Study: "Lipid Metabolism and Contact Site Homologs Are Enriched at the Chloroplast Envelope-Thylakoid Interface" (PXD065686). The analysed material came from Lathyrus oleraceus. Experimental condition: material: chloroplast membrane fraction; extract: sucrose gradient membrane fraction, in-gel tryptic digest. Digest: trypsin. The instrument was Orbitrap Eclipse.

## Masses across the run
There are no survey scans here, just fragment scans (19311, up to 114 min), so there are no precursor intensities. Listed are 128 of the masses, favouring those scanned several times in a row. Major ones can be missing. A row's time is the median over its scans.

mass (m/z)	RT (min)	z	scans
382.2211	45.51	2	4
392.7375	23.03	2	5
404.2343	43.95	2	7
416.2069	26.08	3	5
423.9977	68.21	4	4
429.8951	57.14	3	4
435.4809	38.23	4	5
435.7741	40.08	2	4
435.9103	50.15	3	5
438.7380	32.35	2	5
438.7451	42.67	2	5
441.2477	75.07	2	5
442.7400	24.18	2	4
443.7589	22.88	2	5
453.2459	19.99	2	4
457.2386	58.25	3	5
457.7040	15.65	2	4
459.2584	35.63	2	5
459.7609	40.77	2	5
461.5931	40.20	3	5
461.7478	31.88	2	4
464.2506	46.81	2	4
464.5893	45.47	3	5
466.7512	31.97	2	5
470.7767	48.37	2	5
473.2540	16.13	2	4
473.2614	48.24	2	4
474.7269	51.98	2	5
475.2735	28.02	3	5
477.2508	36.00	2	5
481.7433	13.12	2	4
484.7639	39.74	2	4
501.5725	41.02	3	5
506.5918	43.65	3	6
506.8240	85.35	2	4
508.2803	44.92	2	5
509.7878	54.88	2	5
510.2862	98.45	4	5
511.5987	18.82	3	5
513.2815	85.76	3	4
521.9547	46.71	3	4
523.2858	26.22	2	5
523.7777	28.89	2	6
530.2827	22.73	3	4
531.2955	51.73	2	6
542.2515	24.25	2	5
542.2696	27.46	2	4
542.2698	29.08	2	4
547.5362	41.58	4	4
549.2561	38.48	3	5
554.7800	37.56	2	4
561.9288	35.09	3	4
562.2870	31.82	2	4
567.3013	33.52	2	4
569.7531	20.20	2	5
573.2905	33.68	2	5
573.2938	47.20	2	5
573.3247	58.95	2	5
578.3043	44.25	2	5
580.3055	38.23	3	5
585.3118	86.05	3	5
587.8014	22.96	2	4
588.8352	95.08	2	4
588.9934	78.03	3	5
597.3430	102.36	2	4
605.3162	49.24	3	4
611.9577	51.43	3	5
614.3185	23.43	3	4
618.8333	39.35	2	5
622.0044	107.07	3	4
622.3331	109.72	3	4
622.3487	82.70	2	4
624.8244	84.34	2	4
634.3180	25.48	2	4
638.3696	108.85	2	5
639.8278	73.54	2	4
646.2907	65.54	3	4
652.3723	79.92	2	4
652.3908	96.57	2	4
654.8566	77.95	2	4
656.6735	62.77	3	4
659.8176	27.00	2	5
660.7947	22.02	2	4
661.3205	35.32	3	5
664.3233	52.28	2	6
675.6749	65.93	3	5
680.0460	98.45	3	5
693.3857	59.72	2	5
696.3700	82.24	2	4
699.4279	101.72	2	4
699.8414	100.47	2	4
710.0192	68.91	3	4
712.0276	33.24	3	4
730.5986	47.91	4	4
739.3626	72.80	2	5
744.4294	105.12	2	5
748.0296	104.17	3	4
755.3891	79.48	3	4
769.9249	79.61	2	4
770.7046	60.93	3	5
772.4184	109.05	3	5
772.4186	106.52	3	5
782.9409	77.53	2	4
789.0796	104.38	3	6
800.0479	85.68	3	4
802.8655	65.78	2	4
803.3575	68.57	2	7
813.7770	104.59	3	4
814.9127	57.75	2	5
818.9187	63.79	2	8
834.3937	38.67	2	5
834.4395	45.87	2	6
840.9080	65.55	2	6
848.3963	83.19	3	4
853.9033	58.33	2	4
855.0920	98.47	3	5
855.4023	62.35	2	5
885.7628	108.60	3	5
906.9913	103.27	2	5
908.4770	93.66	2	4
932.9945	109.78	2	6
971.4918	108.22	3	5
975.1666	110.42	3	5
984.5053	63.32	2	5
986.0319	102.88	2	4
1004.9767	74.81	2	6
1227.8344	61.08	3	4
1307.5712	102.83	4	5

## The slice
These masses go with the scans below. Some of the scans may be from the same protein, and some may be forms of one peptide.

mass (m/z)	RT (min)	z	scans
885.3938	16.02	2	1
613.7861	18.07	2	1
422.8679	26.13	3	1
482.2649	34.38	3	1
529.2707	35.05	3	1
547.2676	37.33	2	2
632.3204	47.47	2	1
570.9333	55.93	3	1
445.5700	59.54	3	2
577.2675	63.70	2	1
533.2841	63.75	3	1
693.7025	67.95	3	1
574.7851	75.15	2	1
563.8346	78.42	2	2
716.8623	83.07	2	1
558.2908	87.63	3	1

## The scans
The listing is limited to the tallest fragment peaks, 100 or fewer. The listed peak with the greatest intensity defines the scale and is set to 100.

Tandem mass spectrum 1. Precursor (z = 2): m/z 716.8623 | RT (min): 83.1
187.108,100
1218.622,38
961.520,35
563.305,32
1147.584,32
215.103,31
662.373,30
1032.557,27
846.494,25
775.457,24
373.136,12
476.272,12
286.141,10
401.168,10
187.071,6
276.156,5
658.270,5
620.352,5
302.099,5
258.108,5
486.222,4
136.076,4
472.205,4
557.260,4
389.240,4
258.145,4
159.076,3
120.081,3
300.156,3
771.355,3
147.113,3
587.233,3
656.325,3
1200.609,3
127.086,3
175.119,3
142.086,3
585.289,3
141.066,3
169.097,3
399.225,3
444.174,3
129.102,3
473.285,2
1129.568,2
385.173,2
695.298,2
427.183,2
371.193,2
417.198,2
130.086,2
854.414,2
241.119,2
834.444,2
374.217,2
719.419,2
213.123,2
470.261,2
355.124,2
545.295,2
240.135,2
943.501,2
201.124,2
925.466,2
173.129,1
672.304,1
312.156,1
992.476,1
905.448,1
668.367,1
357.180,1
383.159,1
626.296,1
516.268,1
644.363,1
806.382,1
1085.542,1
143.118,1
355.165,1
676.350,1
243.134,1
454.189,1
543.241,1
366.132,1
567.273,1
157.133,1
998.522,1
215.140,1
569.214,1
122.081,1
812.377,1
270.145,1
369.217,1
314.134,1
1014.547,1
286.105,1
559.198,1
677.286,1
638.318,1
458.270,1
What each peak is: a2 at 187.11; y12 at 1218.62; y9 at 961.52; y5 at 563.31; y11 at 1147.58; b2 at 215.10; y6 at 662.37; y10 at 1032.56; y8 at 846.49; y7 at 775.46; internal-ADAD at 373.14; y4 at 476.27; b3 at 286.14; b4 at 401.17; internal-AD at 187.07; y2 at 276.16; b7 at 658.27; internal-DAD at 302.10; internal-ADA at 258.11; b5 at 472.21; y3 at 389.24; a3 at 258.15; internal-AD-CO at 159.08; internal-DAL at 300.16; b8 at 771.36; y1 at 147.11; b6 at 587.23; y12-H2O at 1200.61; internal-DALV at 399.23; y1-H2O at 129.10; y11-H2O at 1129.57; internal-ADAL at 371.19; internal-SSLE at 417.20; y1-NH3 at 130.09; y5-H2O at 545.30; internal-SL at 201.12; internal-SL-CO at 173.13; internal-VADA at 357.18; b4-H2O at 383.16; y6-H2O at 644.36; internal-LE at 243.13; b5-H2O at 454.19; internal-LE-CO at 215.14; y10-H2O at 1014.55
Rank 1: DVADADALVSSLEK
Posterior probability: 99%

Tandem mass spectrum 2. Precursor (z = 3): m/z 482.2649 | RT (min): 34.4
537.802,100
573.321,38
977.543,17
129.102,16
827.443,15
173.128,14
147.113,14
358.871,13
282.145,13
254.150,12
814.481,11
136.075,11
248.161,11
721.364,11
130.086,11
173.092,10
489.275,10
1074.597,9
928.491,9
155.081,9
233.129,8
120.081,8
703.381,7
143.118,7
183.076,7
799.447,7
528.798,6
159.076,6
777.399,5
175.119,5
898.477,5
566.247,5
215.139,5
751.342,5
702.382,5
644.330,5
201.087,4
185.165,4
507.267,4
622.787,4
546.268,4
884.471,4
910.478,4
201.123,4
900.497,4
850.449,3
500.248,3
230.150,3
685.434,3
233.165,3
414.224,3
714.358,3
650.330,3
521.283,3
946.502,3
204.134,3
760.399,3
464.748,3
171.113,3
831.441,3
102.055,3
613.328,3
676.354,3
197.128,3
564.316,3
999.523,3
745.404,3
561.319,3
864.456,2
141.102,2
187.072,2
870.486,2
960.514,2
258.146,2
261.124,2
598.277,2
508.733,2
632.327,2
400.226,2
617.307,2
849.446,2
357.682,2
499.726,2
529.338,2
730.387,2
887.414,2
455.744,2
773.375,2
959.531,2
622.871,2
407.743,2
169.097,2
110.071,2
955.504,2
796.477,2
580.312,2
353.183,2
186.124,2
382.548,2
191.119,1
What each peak is: y9²⁺ at 537.80; y10²⁺ at 573.32; y8 at 977.54; y1-H2O at 129.10; y1 at 147.11; b3-H2O at 282.15; y7 at 814.48; immonium Y at 136.08; y2 at 248.16; y1-NH3 at 130.09; a2 at 173.09; y8²⁺ at 489.28; y9 at 1074.60; internal-PY-CO at 233.13; internal-AV-CO at 143.12; b2-H2O at 183.08; y9-H2O²⁺ at 528.80; internal-LT at 215.14; b2 at 201.09; internal-PYER at 546.27; y2-H2O at 230.15; y6 at 685.43; internal-PYERPA at 714.36; internal-AV at 171.11; a1 at 102.06; internal-LT-H2O at 197.13; y10-H2O²⁺ at 564.32; internal-AP-CO at 141.10; y8-NH3 at 960.51; internal-PY at 261.12; y5 at 529.34; y8-H2O at 959.53; y7²⁺ at 407.74; internal-AP at 169.10; y7-H2O at 796.48; b4-H2O at 353.18; y10³⁺ at 382.55
Rank 1: EAVAPYERPALTK
Posterior probability: 99%

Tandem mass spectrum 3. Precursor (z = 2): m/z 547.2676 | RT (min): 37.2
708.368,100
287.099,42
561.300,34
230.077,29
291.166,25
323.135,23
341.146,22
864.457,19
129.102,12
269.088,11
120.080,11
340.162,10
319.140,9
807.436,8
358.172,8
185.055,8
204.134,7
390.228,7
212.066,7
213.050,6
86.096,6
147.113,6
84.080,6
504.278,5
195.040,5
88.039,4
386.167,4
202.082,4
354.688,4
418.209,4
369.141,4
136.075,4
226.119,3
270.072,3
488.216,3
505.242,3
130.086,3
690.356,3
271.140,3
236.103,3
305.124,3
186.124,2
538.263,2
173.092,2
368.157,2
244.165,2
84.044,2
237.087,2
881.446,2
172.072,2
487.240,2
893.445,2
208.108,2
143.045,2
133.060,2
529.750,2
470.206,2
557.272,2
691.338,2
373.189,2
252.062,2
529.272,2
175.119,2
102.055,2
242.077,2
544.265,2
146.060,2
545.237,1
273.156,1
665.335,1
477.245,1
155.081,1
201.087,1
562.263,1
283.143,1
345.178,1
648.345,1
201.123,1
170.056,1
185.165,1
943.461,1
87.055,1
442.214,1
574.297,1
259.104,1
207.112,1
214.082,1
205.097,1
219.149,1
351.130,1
What each peak is: y7 at 708.37; b3 at 287.10; y6 at 561.30; b2 at 230.08; y3 at 291.17; y9 at 864.46; y1-H2O at 129.10; b3-H2O at 269.09; immonium F at 120.08; internal-FGN at 319.14; y8 at 807.44; a4 at 358.17; y2 at 204.13; b2-H2O at 212.07; b2-NH3 at 213.05; y1 at 147.11; immonium K-NH3 at 84.08; y5 at 504.28; a1 at 88.04; b4 at 386.17; a2 at 202.08; y7²⁺ at 354.69; internal-NGVF at 418.21; b4-NH3 at 369.14; b3-NH3 at 270.07; y1-NH3 at 130.09; y7-H2O at 690.36; internal-NGV at 271.14; y2-H2O at 186.12; precursor-H2O²⁺ at 538.26; b4-H2O at 368.16; internal-NG at 172.07; y7-NH3 at 691.34; y3-H2O at 273.16; immonium N at 87.06; a3 at 259.10; internal-FG at 205.10
Rank 1: DNGVFGNVSGK
Posterior probability: 99%

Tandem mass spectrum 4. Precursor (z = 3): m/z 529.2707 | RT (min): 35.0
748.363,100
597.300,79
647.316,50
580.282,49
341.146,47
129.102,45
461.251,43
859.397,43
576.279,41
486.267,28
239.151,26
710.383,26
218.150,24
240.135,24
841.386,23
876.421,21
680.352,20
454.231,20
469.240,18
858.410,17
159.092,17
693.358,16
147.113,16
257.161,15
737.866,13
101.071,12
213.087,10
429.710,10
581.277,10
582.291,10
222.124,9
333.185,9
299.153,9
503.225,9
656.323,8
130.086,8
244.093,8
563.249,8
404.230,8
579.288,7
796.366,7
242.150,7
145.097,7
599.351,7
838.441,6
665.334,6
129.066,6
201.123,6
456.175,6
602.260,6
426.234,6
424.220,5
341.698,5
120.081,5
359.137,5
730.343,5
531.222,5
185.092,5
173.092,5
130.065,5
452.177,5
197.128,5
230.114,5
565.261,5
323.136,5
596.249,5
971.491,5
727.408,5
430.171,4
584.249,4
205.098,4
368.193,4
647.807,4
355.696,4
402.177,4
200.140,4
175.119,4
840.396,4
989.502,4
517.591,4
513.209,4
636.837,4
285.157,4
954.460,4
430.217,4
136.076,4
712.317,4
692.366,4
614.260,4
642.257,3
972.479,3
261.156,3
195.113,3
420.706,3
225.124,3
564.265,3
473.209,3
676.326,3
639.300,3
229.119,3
What each peak is: y7 at 748.36; b5 at 597.30; y6 at 647.32; internal-QPD at 341.15; y1-H2O at 129.10; y4 at 461.25; y8-NH3 at 859.40; y5 at 576.28; b2-H2O at 239.15; b6 at 710.38; y2 at 218.15; b2-NH3 at 240.14; y8 at 876.42; internal-PDQL at 454.23; b4 at 469.24; y8-H2O at 858.41; immonium W at 159.09; b6-NH3 at 693.36; y1 at 147.11; b2 at 257.16; immonium Q at 101.07; internal-PD at 213.09; y8-H2O²⁺ at 429.71; internal-PDQLQ at 582.29; b5²⁺ at 299.15; y12-H2O²⁺ at 656.32; y1-NH3 at 130.09; internal-DQ at 244.09; y3 at 404.23; b5-H2O at 579.29; internal-QL at 242.15; internal-TA-CO at 145.10; b7 at 838.44; y2-NH3 at 201.12; b2-H2O²⁺ at 120.08; internal-DGW at 359.14; internal-PD-CO at 185.09; internal-TA at 173.09; internal-QT at 230.11; y9-H2O at 971.49; internal-ADGW at 430.17; b6²⁺ at 355.70; y2-H2O at 200.14; y9 at 989.50; y9-NH3 at 972.48
Rank 1: KQPDQLQTADGWAK
Posterior probability: 99%

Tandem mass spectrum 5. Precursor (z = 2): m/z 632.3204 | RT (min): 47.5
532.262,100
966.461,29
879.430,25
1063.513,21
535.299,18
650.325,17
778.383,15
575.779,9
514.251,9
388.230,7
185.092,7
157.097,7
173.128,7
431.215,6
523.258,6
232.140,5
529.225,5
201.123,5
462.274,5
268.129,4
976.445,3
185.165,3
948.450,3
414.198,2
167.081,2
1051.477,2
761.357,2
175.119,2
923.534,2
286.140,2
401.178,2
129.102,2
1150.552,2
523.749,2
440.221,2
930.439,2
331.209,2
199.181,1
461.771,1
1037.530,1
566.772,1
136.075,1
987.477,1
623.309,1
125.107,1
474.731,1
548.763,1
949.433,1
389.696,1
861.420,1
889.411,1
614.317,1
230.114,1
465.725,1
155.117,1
What each peak is: y10²⁺ at 532.26; y9 at 966.46; y8 at 879.43; y10 at 1063.51; y5 at 535.30; y6 at 650.33; y7 at 778.38; y11²⁺ at 575.78; y4 at 388.23; internal-SP at 185.09; internal-GV at 157.10; a2 at 173.13; y8-H2O²⁺ at 431.22; y10-H2O²⁺ at 523.26; y2 at 232.14; internal-PSTQD at 529.23; b2 at 201.12; internal-PST-H2O at 268.13; y9-H2O at 948.45; internal-PSTQ at 414.20; internal-SP-H2O at 167.08; y7-NH3 at 761.36; y1 at 175.12; internal-PST at 286.14; internal-GV-CO at 129.10; y11 at 1150.55; y10-NH3²⁺ at 523.75; y8²⁺ at 440.22; y3 at 331.21; y11-H2O²⁺ at 566.77; precursor-H2O²⁺ at 623.31; y9-H2O²⁺ at 474.73; y9-NH3 at 949.43; y7²⁺ at 389.70; y8-H2O at 861.42; b6 at 614.32; internal-TQ at 230.11
Rank 1: LSPSTQDFGVGR
Posterior probability: 99%

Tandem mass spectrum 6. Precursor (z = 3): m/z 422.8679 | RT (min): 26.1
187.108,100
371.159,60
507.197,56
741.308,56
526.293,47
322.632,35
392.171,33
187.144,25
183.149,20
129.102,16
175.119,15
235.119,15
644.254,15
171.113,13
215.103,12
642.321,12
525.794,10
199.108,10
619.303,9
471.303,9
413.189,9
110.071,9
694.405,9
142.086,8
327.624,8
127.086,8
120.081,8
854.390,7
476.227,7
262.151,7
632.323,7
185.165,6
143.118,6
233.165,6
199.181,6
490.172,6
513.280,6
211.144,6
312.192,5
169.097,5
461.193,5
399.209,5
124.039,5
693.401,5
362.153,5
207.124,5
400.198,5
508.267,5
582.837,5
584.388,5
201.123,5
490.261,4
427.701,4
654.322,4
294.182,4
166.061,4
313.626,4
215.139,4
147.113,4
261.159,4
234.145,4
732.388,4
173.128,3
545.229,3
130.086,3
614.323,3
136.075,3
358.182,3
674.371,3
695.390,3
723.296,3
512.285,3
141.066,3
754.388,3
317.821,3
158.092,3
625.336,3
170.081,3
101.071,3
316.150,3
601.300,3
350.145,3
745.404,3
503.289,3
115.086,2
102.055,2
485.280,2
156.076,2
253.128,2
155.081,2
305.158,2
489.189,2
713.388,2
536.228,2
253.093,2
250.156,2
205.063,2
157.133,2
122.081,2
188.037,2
What each peak is: none
Rank 1: unidentified

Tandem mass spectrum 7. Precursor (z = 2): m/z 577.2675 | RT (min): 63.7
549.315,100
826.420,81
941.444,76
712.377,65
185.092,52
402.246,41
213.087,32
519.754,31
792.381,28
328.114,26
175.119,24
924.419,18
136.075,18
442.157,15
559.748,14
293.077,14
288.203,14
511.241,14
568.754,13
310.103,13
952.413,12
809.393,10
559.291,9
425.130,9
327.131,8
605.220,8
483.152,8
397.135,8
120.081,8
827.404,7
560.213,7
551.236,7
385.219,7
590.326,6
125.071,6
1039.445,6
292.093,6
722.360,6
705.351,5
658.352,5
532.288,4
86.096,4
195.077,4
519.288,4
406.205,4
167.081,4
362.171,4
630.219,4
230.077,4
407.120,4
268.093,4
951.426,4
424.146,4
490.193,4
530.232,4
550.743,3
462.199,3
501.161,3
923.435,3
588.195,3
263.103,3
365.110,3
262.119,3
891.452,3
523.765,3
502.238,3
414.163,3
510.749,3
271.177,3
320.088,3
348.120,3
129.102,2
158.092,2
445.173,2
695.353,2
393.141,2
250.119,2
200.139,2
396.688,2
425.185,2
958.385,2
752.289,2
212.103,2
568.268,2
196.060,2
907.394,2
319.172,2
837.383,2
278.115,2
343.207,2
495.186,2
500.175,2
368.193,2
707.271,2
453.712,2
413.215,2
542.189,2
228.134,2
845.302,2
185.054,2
What each peak is: y4 at 549.32; y6 at 826.42; y7 at 941.44; y5 at 712.38; a2 at 185.09; y3 at 402.25; b2 at 213.09; y8²⁺ at 519.75; b3 at 328.11; y1 at 175.12; y7-NH3 at 924.42; immonium Y at 136.08; b4 at 442.16; y2 at 288.20; y8-NH3²⁺ at 511.24; precursor-NH3²⁺ at 568.75; b3-H2O at 310.10; y6-NH3 at 809.39; b4-NH3 at 425.13; internal-PDN at 327.13; b5 at 605.22; immonium F at 120.08; y3-NH3 at 385.22; y4-NH3 at 532.29; immonium L/I at 86.10; b2-H2O at 195.08; internal-DN at 230.08; b4-H2O at 424.15; internal-PDNY at 490.19; y7-H2O at 923.44; b5-NH3 at 588.20; internal-FN at 262.12; a4 at 414.16; y8-H2O²⁺ at 510.75; y2-NH3 at 271.18; y1-NH3 at 158.09; y5-NH3 at 695.35; internal-DNY at 393.14; internal-NY-CO at 250.12; internal-NI-CO at 200.14; internal-NYF at 425.19; b6 at 752.29; precursor-H2O²⁺ at 568.27; internal-NY at 278.12; internal-NI at 228.13
Rank 1: DPDNYFNIR
Posterior probability: 99%

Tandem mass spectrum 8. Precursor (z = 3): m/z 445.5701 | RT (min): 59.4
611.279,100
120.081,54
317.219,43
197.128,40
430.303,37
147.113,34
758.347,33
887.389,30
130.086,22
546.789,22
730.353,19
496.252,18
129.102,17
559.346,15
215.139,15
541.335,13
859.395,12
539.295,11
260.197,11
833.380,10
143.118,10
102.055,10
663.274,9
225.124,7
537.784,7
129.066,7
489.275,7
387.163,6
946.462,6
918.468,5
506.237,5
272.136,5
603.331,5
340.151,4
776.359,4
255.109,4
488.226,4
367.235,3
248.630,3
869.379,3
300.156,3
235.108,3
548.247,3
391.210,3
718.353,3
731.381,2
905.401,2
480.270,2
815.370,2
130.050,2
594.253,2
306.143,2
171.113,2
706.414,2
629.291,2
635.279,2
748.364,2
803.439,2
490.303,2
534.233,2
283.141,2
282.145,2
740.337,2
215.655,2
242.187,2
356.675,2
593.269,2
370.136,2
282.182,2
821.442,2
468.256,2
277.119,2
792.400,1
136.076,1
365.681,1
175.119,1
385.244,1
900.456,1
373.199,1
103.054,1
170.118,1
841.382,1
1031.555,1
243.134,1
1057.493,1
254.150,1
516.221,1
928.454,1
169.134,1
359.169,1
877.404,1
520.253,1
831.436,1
What each peak is: b5-H2O at 611.28; immonium F at 120.08; y3 at 317.22; y4 at 430.30; y1 at 147.11; b6-H2O at 758.35; b7-H2O at 887.39; y1-NH3 at 130.09; y9²⁺ at 546.79; b4-H2O at 496.25; y1-H2O at 129.10; y5 at 559.35; a2 at 215.14; y5-H2O at 541.34; y2 at 260.20; internal-IG-CO at 143.12; a1 at 102.06; b2-H2O at 225.12; y9-H2O²⁺ at 537.78; y8²⁺ at 489.28; internal-DRD at 387.16; internal-DR at 272.14; y10²⁺ at 603.33; b3-H2O at 340.15; b6 at 776.36; b4-H2O²⁺ at 248.63; internal-EIG at 300.16; internal-RDFE at 548.25; b7 at 905.40; y8-H2O²⁺ at 480.27; b5-H2O²⁺ at 306.14; internal-IG at 171.11; y6 at 706.41; b5 at 629.29; a6 at 748.36; internal-DRDF at 534.23; internal-EIG-H2O at 282.15; y4²⁺ at 215.66; y2-H2O at 242.19; y7 at 821.44; internal-FE at 277.12; b2 at 243.13; b9-H2O at 1057.49; a7 at 877.40
Rank 1: EIDRDFEIGIK
Posterior probability: 99%

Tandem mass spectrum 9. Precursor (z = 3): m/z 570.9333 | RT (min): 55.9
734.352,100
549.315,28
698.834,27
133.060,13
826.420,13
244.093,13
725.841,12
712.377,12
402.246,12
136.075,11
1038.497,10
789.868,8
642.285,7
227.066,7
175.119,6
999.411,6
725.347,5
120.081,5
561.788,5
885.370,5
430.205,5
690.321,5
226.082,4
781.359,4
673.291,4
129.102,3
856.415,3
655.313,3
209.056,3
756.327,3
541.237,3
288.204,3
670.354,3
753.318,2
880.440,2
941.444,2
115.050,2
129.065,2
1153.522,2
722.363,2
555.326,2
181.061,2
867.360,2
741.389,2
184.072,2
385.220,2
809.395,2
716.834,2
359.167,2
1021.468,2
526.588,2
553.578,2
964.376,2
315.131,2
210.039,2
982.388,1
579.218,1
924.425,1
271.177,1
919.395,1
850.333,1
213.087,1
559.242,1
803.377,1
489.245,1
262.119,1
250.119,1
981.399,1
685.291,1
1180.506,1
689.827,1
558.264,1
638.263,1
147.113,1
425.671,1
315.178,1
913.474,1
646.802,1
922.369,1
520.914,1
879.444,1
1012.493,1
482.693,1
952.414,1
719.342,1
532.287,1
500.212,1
Relative to scan 7, the neutral mass is about 557.26 Da heavier. Recurring here: scan 7's y1, y2, y3, y4, y5, y6 and y7. Moved by the same mass: that scan's b3 to 885.37 (b8 here), b4 to 999.41 (b9 here).
What each peak is: y12²⁺ at 734.35; y4 at 549.32; y11²⁺ at 698.83; y6 at 826.42; b2 at 244.09; y12-NH3²⁺ at 725.84; y5 at 712.38; y3 at 402.25; immonium Y at 136.08; y8 at 1038.50; y13-NH3²⁺ at 789.87; b2-NH3 at 227.07; y1 at 175.12; b9 at 999.41; y12-H2O²⁺ at 725.35; immonium F at 120.08; b8 at 885.37; internal-ASRD at 430.21; y11-NH3²⁺ at 690.32; b2-H2O at 226.08; b6 at 673.29; y10²⁺ at 655.31; b5-NH3 at 541.24; y2 at 288.20; b7-NH3 at 753.32; y7 at 941.44; y9 at 1153.52; b8-H2O at 867.36; y3-NH3 at 385.22; y6-NH3 at 809.40; internal-SRD at 359.17; y8-NH3 at 1021.47; b3 at 315.13; b9-NH3 at 982.39; y7-NH3 at 924.43; y2-NH3 at 271.18; internal-DP at 213.09; internal-FN at 262.12; b9-H2O at 981.40; y11-H2O²⁺ at 689.83; b5 at 558.26; internal-ASR at 315.18; y10-NH3²⁺ at 646.80; y4-NH3 at 532.29; b9²⁺ at 500.21
Rank 1: DQASRDPDNYFNIR
Posterior probability: 99%

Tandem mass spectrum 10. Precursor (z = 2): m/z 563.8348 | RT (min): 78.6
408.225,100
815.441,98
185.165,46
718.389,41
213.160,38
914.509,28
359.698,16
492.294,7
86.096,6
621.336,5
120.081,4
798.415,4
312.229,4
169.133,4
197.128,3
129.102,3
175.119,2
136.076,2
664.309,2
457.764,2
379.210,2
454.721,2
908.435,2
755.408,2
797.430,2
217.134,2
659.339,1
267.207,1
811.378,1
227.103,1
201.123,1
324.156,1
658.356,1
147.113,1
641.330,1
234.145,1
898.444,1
What each peak is: y7²⁺ at 408.23; y7 at 815.44; a2 at 185.17; y6 at 718.39; b2 at 213.16; y8 at 914.51; y6²⁺ at 359.70; y4 at 492.29; immonium L/I at 86.10; y5 at 621.34; immonium F at 120.08; y7-NH3 at 798.42; b3 at 312.23; internal-VP-CO at 169.13; internal-VP at 197.13; y1 at 175.12; y8²⁺ at 457.76; y3 at 379.21; y7-H2O at 797.43; internal-PE at 227.10; internal-PPE at 324.16; internal-PPELGF at 641.33
Rank 1: VIVPPELGFR
Posterior probability: 99%

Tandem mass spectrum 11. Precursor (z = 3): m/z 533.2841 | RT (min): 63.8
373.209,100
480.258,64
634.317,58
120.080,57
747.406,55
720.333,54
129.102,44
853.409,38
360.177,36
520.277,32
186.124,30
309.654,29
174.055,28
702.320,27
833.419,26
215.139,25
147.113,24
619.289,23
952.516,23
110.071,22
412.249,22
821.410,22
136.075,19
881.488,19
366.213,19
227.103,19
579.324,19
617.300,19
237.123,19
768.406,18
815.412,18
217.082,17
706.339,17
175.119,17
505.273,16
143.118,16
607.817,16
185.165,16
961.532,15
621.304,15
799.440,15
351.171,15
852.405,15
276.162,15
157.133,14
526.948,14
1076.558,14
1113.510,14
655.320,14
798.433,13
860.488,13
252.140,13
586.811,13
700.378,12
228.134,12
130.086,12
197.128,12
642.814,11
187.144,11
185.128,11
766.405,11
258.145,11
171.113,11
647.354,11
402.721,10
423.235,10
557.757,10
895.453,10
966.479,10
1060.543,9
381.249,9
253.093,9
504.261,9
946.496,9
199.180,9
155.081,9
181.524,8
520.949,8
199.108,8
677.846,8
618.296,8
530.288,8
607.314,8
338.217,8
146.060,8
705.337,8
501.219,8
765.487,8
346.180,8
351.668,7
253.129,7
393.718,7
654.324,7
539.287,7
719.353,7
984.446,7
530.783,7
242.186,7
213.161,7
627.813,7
What each peak is: none
Rank 1: not identified
A peptide near this m/z would explain some peaks: QAAIHDTILNFPEK/3 at m/z 532.95, with y1 at 147.11; y3 at 373.21; y4 at 520.28; y5 at 634.32; y6 at 747.41; y7 at 860.49; y8 at 961.53; y9 at 1076.56

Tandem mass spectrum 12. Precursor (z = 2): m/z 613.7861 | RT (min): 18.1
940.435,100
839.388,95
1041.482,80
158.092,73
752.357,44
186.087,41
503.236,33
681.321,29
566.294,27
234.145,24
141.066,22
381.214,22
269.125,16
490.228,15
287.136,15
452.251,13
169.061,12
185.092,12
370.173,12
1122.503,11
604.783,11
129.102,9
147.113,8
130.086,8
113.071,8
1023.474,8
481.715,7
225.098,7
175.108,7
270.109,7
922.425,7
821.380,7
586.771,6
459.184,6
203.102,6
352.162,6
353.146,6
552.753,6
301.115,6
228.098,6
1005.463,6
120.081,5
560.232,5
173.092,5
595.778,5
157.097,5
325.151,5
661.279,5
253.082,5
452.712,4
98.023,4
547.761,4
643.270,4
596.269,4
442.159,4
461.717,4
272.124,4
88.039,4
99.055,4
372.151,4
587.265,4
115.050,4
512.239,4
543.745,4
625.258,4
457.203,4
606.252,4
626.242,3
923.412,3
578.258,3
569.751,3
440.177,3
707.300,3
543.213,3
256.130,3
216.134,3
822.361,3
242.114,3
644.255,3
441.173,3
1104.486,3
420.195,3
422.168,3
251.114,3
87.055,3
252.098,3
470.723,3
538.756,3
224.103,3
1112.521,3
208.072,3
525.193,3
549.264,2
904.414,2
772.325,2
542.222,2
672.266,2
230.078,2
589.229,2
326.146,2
What each peak is: y9 at 940.44; y8 at 839.39; y10 at 1041.48; a2 at 158.09; y7 at 752.36; b2 at 186.09; y6 at 681.32; y5 at 566.29; y2 at 234.15; y3 at 381.21; b3-H2O at 269.13; b3 at 287.14; y4 at 452.25; b2-NH3 at 169.06; internal-TT-H2O at 185.09; b4-H2O at 370.17; precursor-H2O²⁺ at 604.78; y1-H2O at 129.10; y1 at 147.11; y1-NH3 at 130.09; y10-H2O at 1023.47; internal-TT-CO at 175.11; b3-NH3 at 270.11; y9-H2O at 922.43; y8-H2O at 821.38; internal-TT at 203.10; internal-ADN at 301.12; immonium F at 120.08; internal-AT at 173.09; b7 at 661.28; y11-H2O²⁺ at 547.76; b7-H2O at 643.27; y9-H2O²⁺ at 461.72; immonium D at 88.04; internal-ADNA at 372.15; y10-H2O²⁺ at 512.24; b5-H2O at 457.20; y9-NH3 at 923.41; y2-H2O at 216.13; y8-NH3 at 822.36; b7-NH3 at 644.26; y8²⁺ at 420.20; a1 at 87.06; y9²⁺ at 470.72; y11 at 1112.52; y5-NH3 at 549.26; internal-DN at 230.08
Rank 1: NATTSADNAFSK
Posterior probability: 99%

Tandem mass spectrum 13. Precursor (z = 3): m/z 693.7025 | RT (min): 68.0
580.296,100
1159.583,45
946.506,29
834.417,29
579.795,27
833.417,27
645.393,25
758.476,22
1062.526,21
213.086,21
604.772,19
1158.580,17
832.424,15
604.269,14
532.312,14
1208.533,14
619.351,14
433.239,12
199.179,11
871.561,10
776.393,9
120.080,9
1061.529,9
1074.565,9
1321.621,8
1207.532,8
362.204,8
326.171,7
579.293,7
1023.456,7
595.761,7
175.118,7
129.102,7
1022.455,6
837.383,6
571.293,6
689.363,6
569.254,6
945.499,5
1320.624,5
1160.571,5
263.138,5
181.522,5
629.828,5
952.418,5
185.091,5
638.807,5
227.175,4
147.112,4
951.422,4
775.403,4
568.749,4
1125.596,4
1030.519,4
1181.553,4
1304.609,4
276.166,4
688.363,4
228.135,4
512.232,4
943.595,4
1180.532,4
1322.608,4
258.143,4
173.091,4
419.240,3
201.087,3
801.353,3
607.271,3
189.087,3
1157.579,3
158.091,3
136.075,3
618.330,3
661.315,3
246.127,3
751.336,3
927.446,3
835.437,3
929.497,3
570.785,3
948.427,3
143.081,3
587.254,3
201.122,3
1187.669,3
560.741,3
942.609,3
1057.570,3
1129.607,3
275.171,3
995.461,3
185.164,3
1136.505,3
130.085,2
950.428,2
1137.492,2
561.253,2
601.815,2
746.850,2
What each peak is: none
Rank 1: unassigned
A peptide near this m/z would explain some peaks: STFSREENANALILVASQK/3 at m/z 693.37, with y1 at 147.11; b2 at 189.09; y2 at 275.17; y3 at 362.20; y4 at 433.24; y5 at 532.31; y6 at 645.39; y7 at 758.48; y8 at 871.56; b8 at 951.42; b9 at 1022.46; b11 at 1207.53; b12 at 1320.62

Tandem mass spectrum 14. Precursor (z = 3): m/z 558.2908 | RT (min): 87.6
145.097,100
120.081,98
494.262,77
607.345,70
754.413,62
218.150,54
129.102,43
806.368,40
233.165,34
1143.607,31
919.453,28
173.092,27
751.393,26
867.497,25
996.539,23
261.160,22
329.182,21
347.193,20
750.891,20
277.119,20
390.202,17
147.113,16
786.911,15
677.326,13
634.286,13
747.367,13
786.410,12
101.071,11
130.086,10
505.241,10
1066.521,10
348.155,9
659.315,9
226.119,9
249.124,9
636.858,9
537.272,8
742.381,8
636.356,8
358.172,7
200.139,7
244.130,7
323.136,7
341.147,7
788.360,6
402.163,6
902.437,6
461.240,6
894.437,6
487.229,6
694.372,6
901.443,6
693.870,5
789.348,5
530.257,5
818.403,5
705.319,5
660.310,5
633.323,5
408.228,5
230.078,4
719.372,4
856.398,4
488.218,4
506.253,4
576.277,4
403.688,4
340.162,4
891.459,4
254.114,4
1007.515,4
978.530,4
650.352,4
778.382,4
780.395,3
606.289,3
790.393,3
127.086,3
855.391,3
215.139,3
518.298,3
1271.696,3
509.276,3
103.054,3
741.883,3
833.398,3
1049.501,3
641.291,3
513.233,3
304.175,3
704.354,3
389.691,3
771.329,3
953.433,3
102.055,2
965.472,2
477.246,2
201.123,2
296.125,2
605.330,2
What each peak is: a2 at 145.10; immonium F at 120.08; y4 at 494.26; y5 at 607.35; y6 at 754.41; y2 at 218.15; y1-H2O at 129.10; b7 at 806.37; internal-LF-CO at 233.17; y9 at 1143.61; b8 at 919.45; b2 at 173.09; y12²⁺ isotope at 751.39; y7 at 867.50; y8 at 996.54; internal-LF at 261.16; y3-H2O at 329.18; y3 at 347.19; y12²⁺ at 750.89; internal-FE at 277.12; internal-FEL at 390.20; y1 at 147.11; y13²⁺ isotope at 786.91; b6 at 677.33; y13²⁺ at 786.41; y1-NH3 at 130.09; internal-NDKF at 505.24; b9 at 1066.52; internal-FEA at 348.16; b6-H2O at 659.32; internal-FE-CO at 249.12; y10²⁺ isotope at 636.86; internal-FELF at 537.27; y12-NH3²⁺ at 742.38; y10²⁺ at 636.36; internal-NDK at 358.17; y2-H2O at 200.14; internal-DK at 244.13; b7-H2O at 788.36; b4 at 402.16; internal-LFEA at 461.24; y11²⁺ isotope at 694.37; b8-H2O at 901.44; y11²⁺ at 693.87; b7-NH3 at 789.35; b5 at 530.26; internal-FLF at 408.23; internal-ND at 230.08; b7²⁺ at 403.69; a8 at 891.46; y8-H2O at 978.53; internal-KFEL at 518.30; y10 at 1271.70; y12-H2O²⁺ at 741.88; b9-NH3 at 1049.50; b5-NH3 at 513.23; y5²⁺ at 304.18; immonium E at 102.06; y2-NH3 at 201.12
Rank 1: TANDKFELFLFEAK
Posterior probability: 99%

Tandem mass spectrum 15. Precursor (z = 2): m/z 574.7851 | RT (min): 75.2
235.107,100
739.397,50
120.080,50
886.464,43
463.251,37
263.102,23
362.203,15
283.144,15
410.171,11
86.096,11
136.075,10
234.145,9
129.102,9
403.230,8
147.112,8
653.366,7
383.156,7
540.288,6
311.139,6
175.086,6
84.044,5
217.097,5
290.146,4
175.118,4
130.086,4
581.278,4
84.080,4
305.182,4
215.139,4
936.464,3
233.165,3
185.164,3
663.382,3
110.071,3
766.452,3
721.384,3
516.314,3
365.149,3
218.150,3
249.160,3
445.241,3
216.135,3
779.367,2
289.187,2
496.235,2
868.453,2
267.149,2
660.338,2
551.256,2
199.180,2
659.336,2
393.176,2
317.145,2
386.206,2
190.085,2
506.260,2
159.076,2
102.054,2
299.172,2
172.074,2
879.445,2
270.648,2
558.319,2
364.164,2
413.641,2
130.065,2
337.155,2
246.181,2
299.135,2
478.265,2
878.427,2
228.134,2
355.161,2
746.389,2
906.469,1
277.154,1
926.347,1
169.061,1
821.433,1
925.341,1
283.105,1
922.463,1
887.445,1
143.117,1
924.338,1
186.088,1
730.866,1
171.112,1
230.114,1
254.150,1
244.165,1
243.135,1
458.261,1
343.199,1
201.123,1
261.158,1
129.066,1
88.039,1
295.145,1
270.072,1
What each peak is: a2 at 235.11; y7 at 739.40; immonium F at 120.08; y8 at 886.46; y5 at 463.25; b2 at 263.10; y4 at 362.20; internal-FY-CO at 283.14; b3 at 410.17; immonium L/I at 86.10; immonium Y at 136.08; y2 at 234.15; y1-H2O at 129.10; y1 at 147.11; internal-FY at 311.14; y1-NH3 at 130.09; immonium K-NH3 at 84.08; y3 at 305.18; internal-IT at 215.14; y7-H2O at 721.38; internal-YI-CO at 249.16; y5-H2O at 445.24; y2-H2O at 216.14; y8-H2O at 868.45; internal-FF-CO at 267.15; internal-TGAS at 317.15; internal-TG at 159.08; y6-H2O at 558.32; internal-YI at 277.15; internal-TGA at 230.11; internal-ITGA at 343.20; internal-GA at 129.07; a1 at 88.04; internal-FF at 295.15
Rank 1: DFFYITGASK
Posterior probability: 99%

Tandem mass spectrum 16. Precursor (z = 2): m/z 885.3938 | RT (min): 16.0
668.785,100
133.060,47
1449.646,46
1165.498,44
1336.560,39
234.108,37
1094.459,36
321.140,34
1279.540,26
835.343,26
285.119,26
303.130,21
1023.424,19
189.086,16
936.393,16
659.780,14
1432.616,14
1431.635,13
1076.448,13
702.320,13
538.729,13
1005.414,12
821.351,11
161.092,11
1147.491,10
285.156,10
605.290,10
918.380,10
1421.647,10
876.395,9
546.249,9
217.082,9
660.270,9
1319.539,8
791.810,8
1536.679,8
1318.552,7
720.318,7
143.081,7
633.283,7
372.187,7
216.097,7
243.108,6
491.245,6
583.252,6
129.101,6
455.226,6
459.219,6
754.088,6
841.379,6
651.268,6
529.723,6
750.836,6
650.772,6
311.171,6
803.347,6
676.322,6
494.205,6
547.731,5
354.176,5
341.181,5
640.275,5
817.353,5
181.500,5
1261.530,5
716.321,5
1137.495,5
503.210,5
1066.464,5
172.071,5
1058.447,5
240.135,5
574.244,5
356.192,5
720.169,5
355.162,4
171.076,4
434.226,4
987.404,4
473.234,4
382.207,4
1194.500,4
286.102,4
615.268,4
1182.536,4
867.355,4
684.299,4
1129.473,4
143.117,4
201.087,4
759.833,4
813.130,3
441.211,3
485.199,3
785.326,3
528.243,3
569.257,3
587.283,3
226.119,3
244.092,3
What each peak is: b14²⁺ at 668.79; y1 at 133.06; b15 at 1449.65; b12 at 1165.50; b14 at 1336.56; y2 at 234.11; b11 at 1094.46; y3 at 321.14; b13 at 1279.54; b8 at 835.34; y3-H2O at 303.13; b10 at 1023.42; internal-TS at 189.09; b9 at 936.39; b14-H2O²⁺ at 659.78; b15-NH3 at 1432.62; b15-H2O at 1431.64; b11-H2O at 1076.45; b11-H2O²⁺ at 538.73; b10-H2O at 1005.41; internal-TS-CO at 161.09; b12-H2O at 1147.49; internal-NGI at 285.16; y6 at 605.29; b9-H2O at 918.38; a15 at 1421.65; precursor-H2O²⁺ at 876.40; b5 at 546.25; y2-NH3 at 217.08; b14-NH3²⁺ at 660.27; b14-NH3 at 1319.54; b16 at 1536.68; b14-H2O at 1318.55; b7 at 720.32; internal-AA at 143.08; b6 at 633.28; b3 at 372.19; y2-H2O at 216.10; internal-ANG at 243.11; y5 at 491.25; b12²⁺ at 583.25; b4 at 459.22; y7 at 676.32; b11²⁺ at 547.73; b3-H2O at 354.18; b13²⁺ at 640.28; b13-H2O at 1261.53; b15-H2O²⁺ at 716.32; y12 at 1137.50; b10-H2O²⁺ at 503.21; a11 at 1066.46; internal-NG at 172.07; b12-H2O²⁺ at 574.24; internal-ANGI at 356.19; b3-NH3 at 355.16; internal-TS-H2O at 171.08; y4 at 434.23; y5-H2O at 473.23; b6-H2O at 615.27; b16-H2O²⁺ at 759.83; b4-H2O at 441.21; b5-H2O at 528.24; y6-H2O at 587.28; b2-H2O at 226.12; internal-DQ at 244.09
Rank 1: KDQSSSSDTSAANGISTN
Posterior probability: 99%

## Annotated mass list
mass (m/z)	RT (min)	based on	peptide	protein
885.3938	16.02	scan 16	KDQSSSSDTSAANGISTN	DUF7733 domain-containing protein (A0A9D4VWC8)
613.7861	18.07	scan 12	NATTSADNAFSK	Rhodanese domain-containing protein (A0A9D4WRC5)
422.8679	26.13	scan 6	no label	-
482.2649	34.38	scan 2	EAVAPYERPALTK	monodehydroascorbate reductase (NADH) (A0A9D4ZSE2)
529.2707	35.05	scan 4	KQPDQLQTADGWAK	Photosystem I reaction center subunit XI, chloroplastic (A0A9D4XXL8)
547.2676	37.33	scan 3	DNGVFGNVSGK	Uncharacterized protein (A0A9D4XBI3)
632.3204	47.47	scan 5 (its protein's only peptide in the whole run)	LSPSTQDFGVGR	Chlorophyll a-b binding protein, chloroplastic (A0A9D5BG35) (rests on one peptide)
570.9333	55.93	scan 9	DQASRDPDNYFNIR	Chromophore lyase CRL, chloroplastic (A0A9D4WL17)
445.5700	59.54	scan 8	EIDRDFEIGIK	Uncharacterized protein (A0A9D4VRY9)
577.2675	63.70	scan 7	DPDNYFNIR	Chromophore lyase CRL, chloroplastic (A0A9D4WL17)
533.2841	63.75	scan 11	no label	-
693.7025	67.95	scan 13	no label	-
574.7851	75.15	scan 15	DFFYITGASK	Endoplasmin homolog (A0A9D4VYL1)
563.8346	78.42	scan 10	VIVPPELGFR	peptidylprolyl isomerase (A0A9D4ZTX9)
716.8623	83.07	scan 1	DVADADALVSSLEK	monodehydroascorbate reductase (NADH) (A0A9D4ZSE2)
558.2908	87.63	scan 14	TANDKFELFLFEAK	Uncharacterized protein (A0A9D4VRY9)

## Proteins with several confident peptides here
- Scans 1 and 2: 2 peptides of monodehydroascorbate reductase (NADH) (KIW84_070820, A0A9D4ZSE2). These scans cover residues 89-101 and 196-209 of its 491 residues.
- Scans 7 and 9: 2 peptides of Chromophore lyase CRL, chloroplastic (KIW84_051812, A0A9D4WL17). These scans cover residues 56-69 of its 261 residues.
- Scans 8 and 14: 2 peptides of Uncharacterized protein (KIW84_074711, A0A9D4VRY9). These scans cover residues 90-103 and 132-142 of its 277 residues.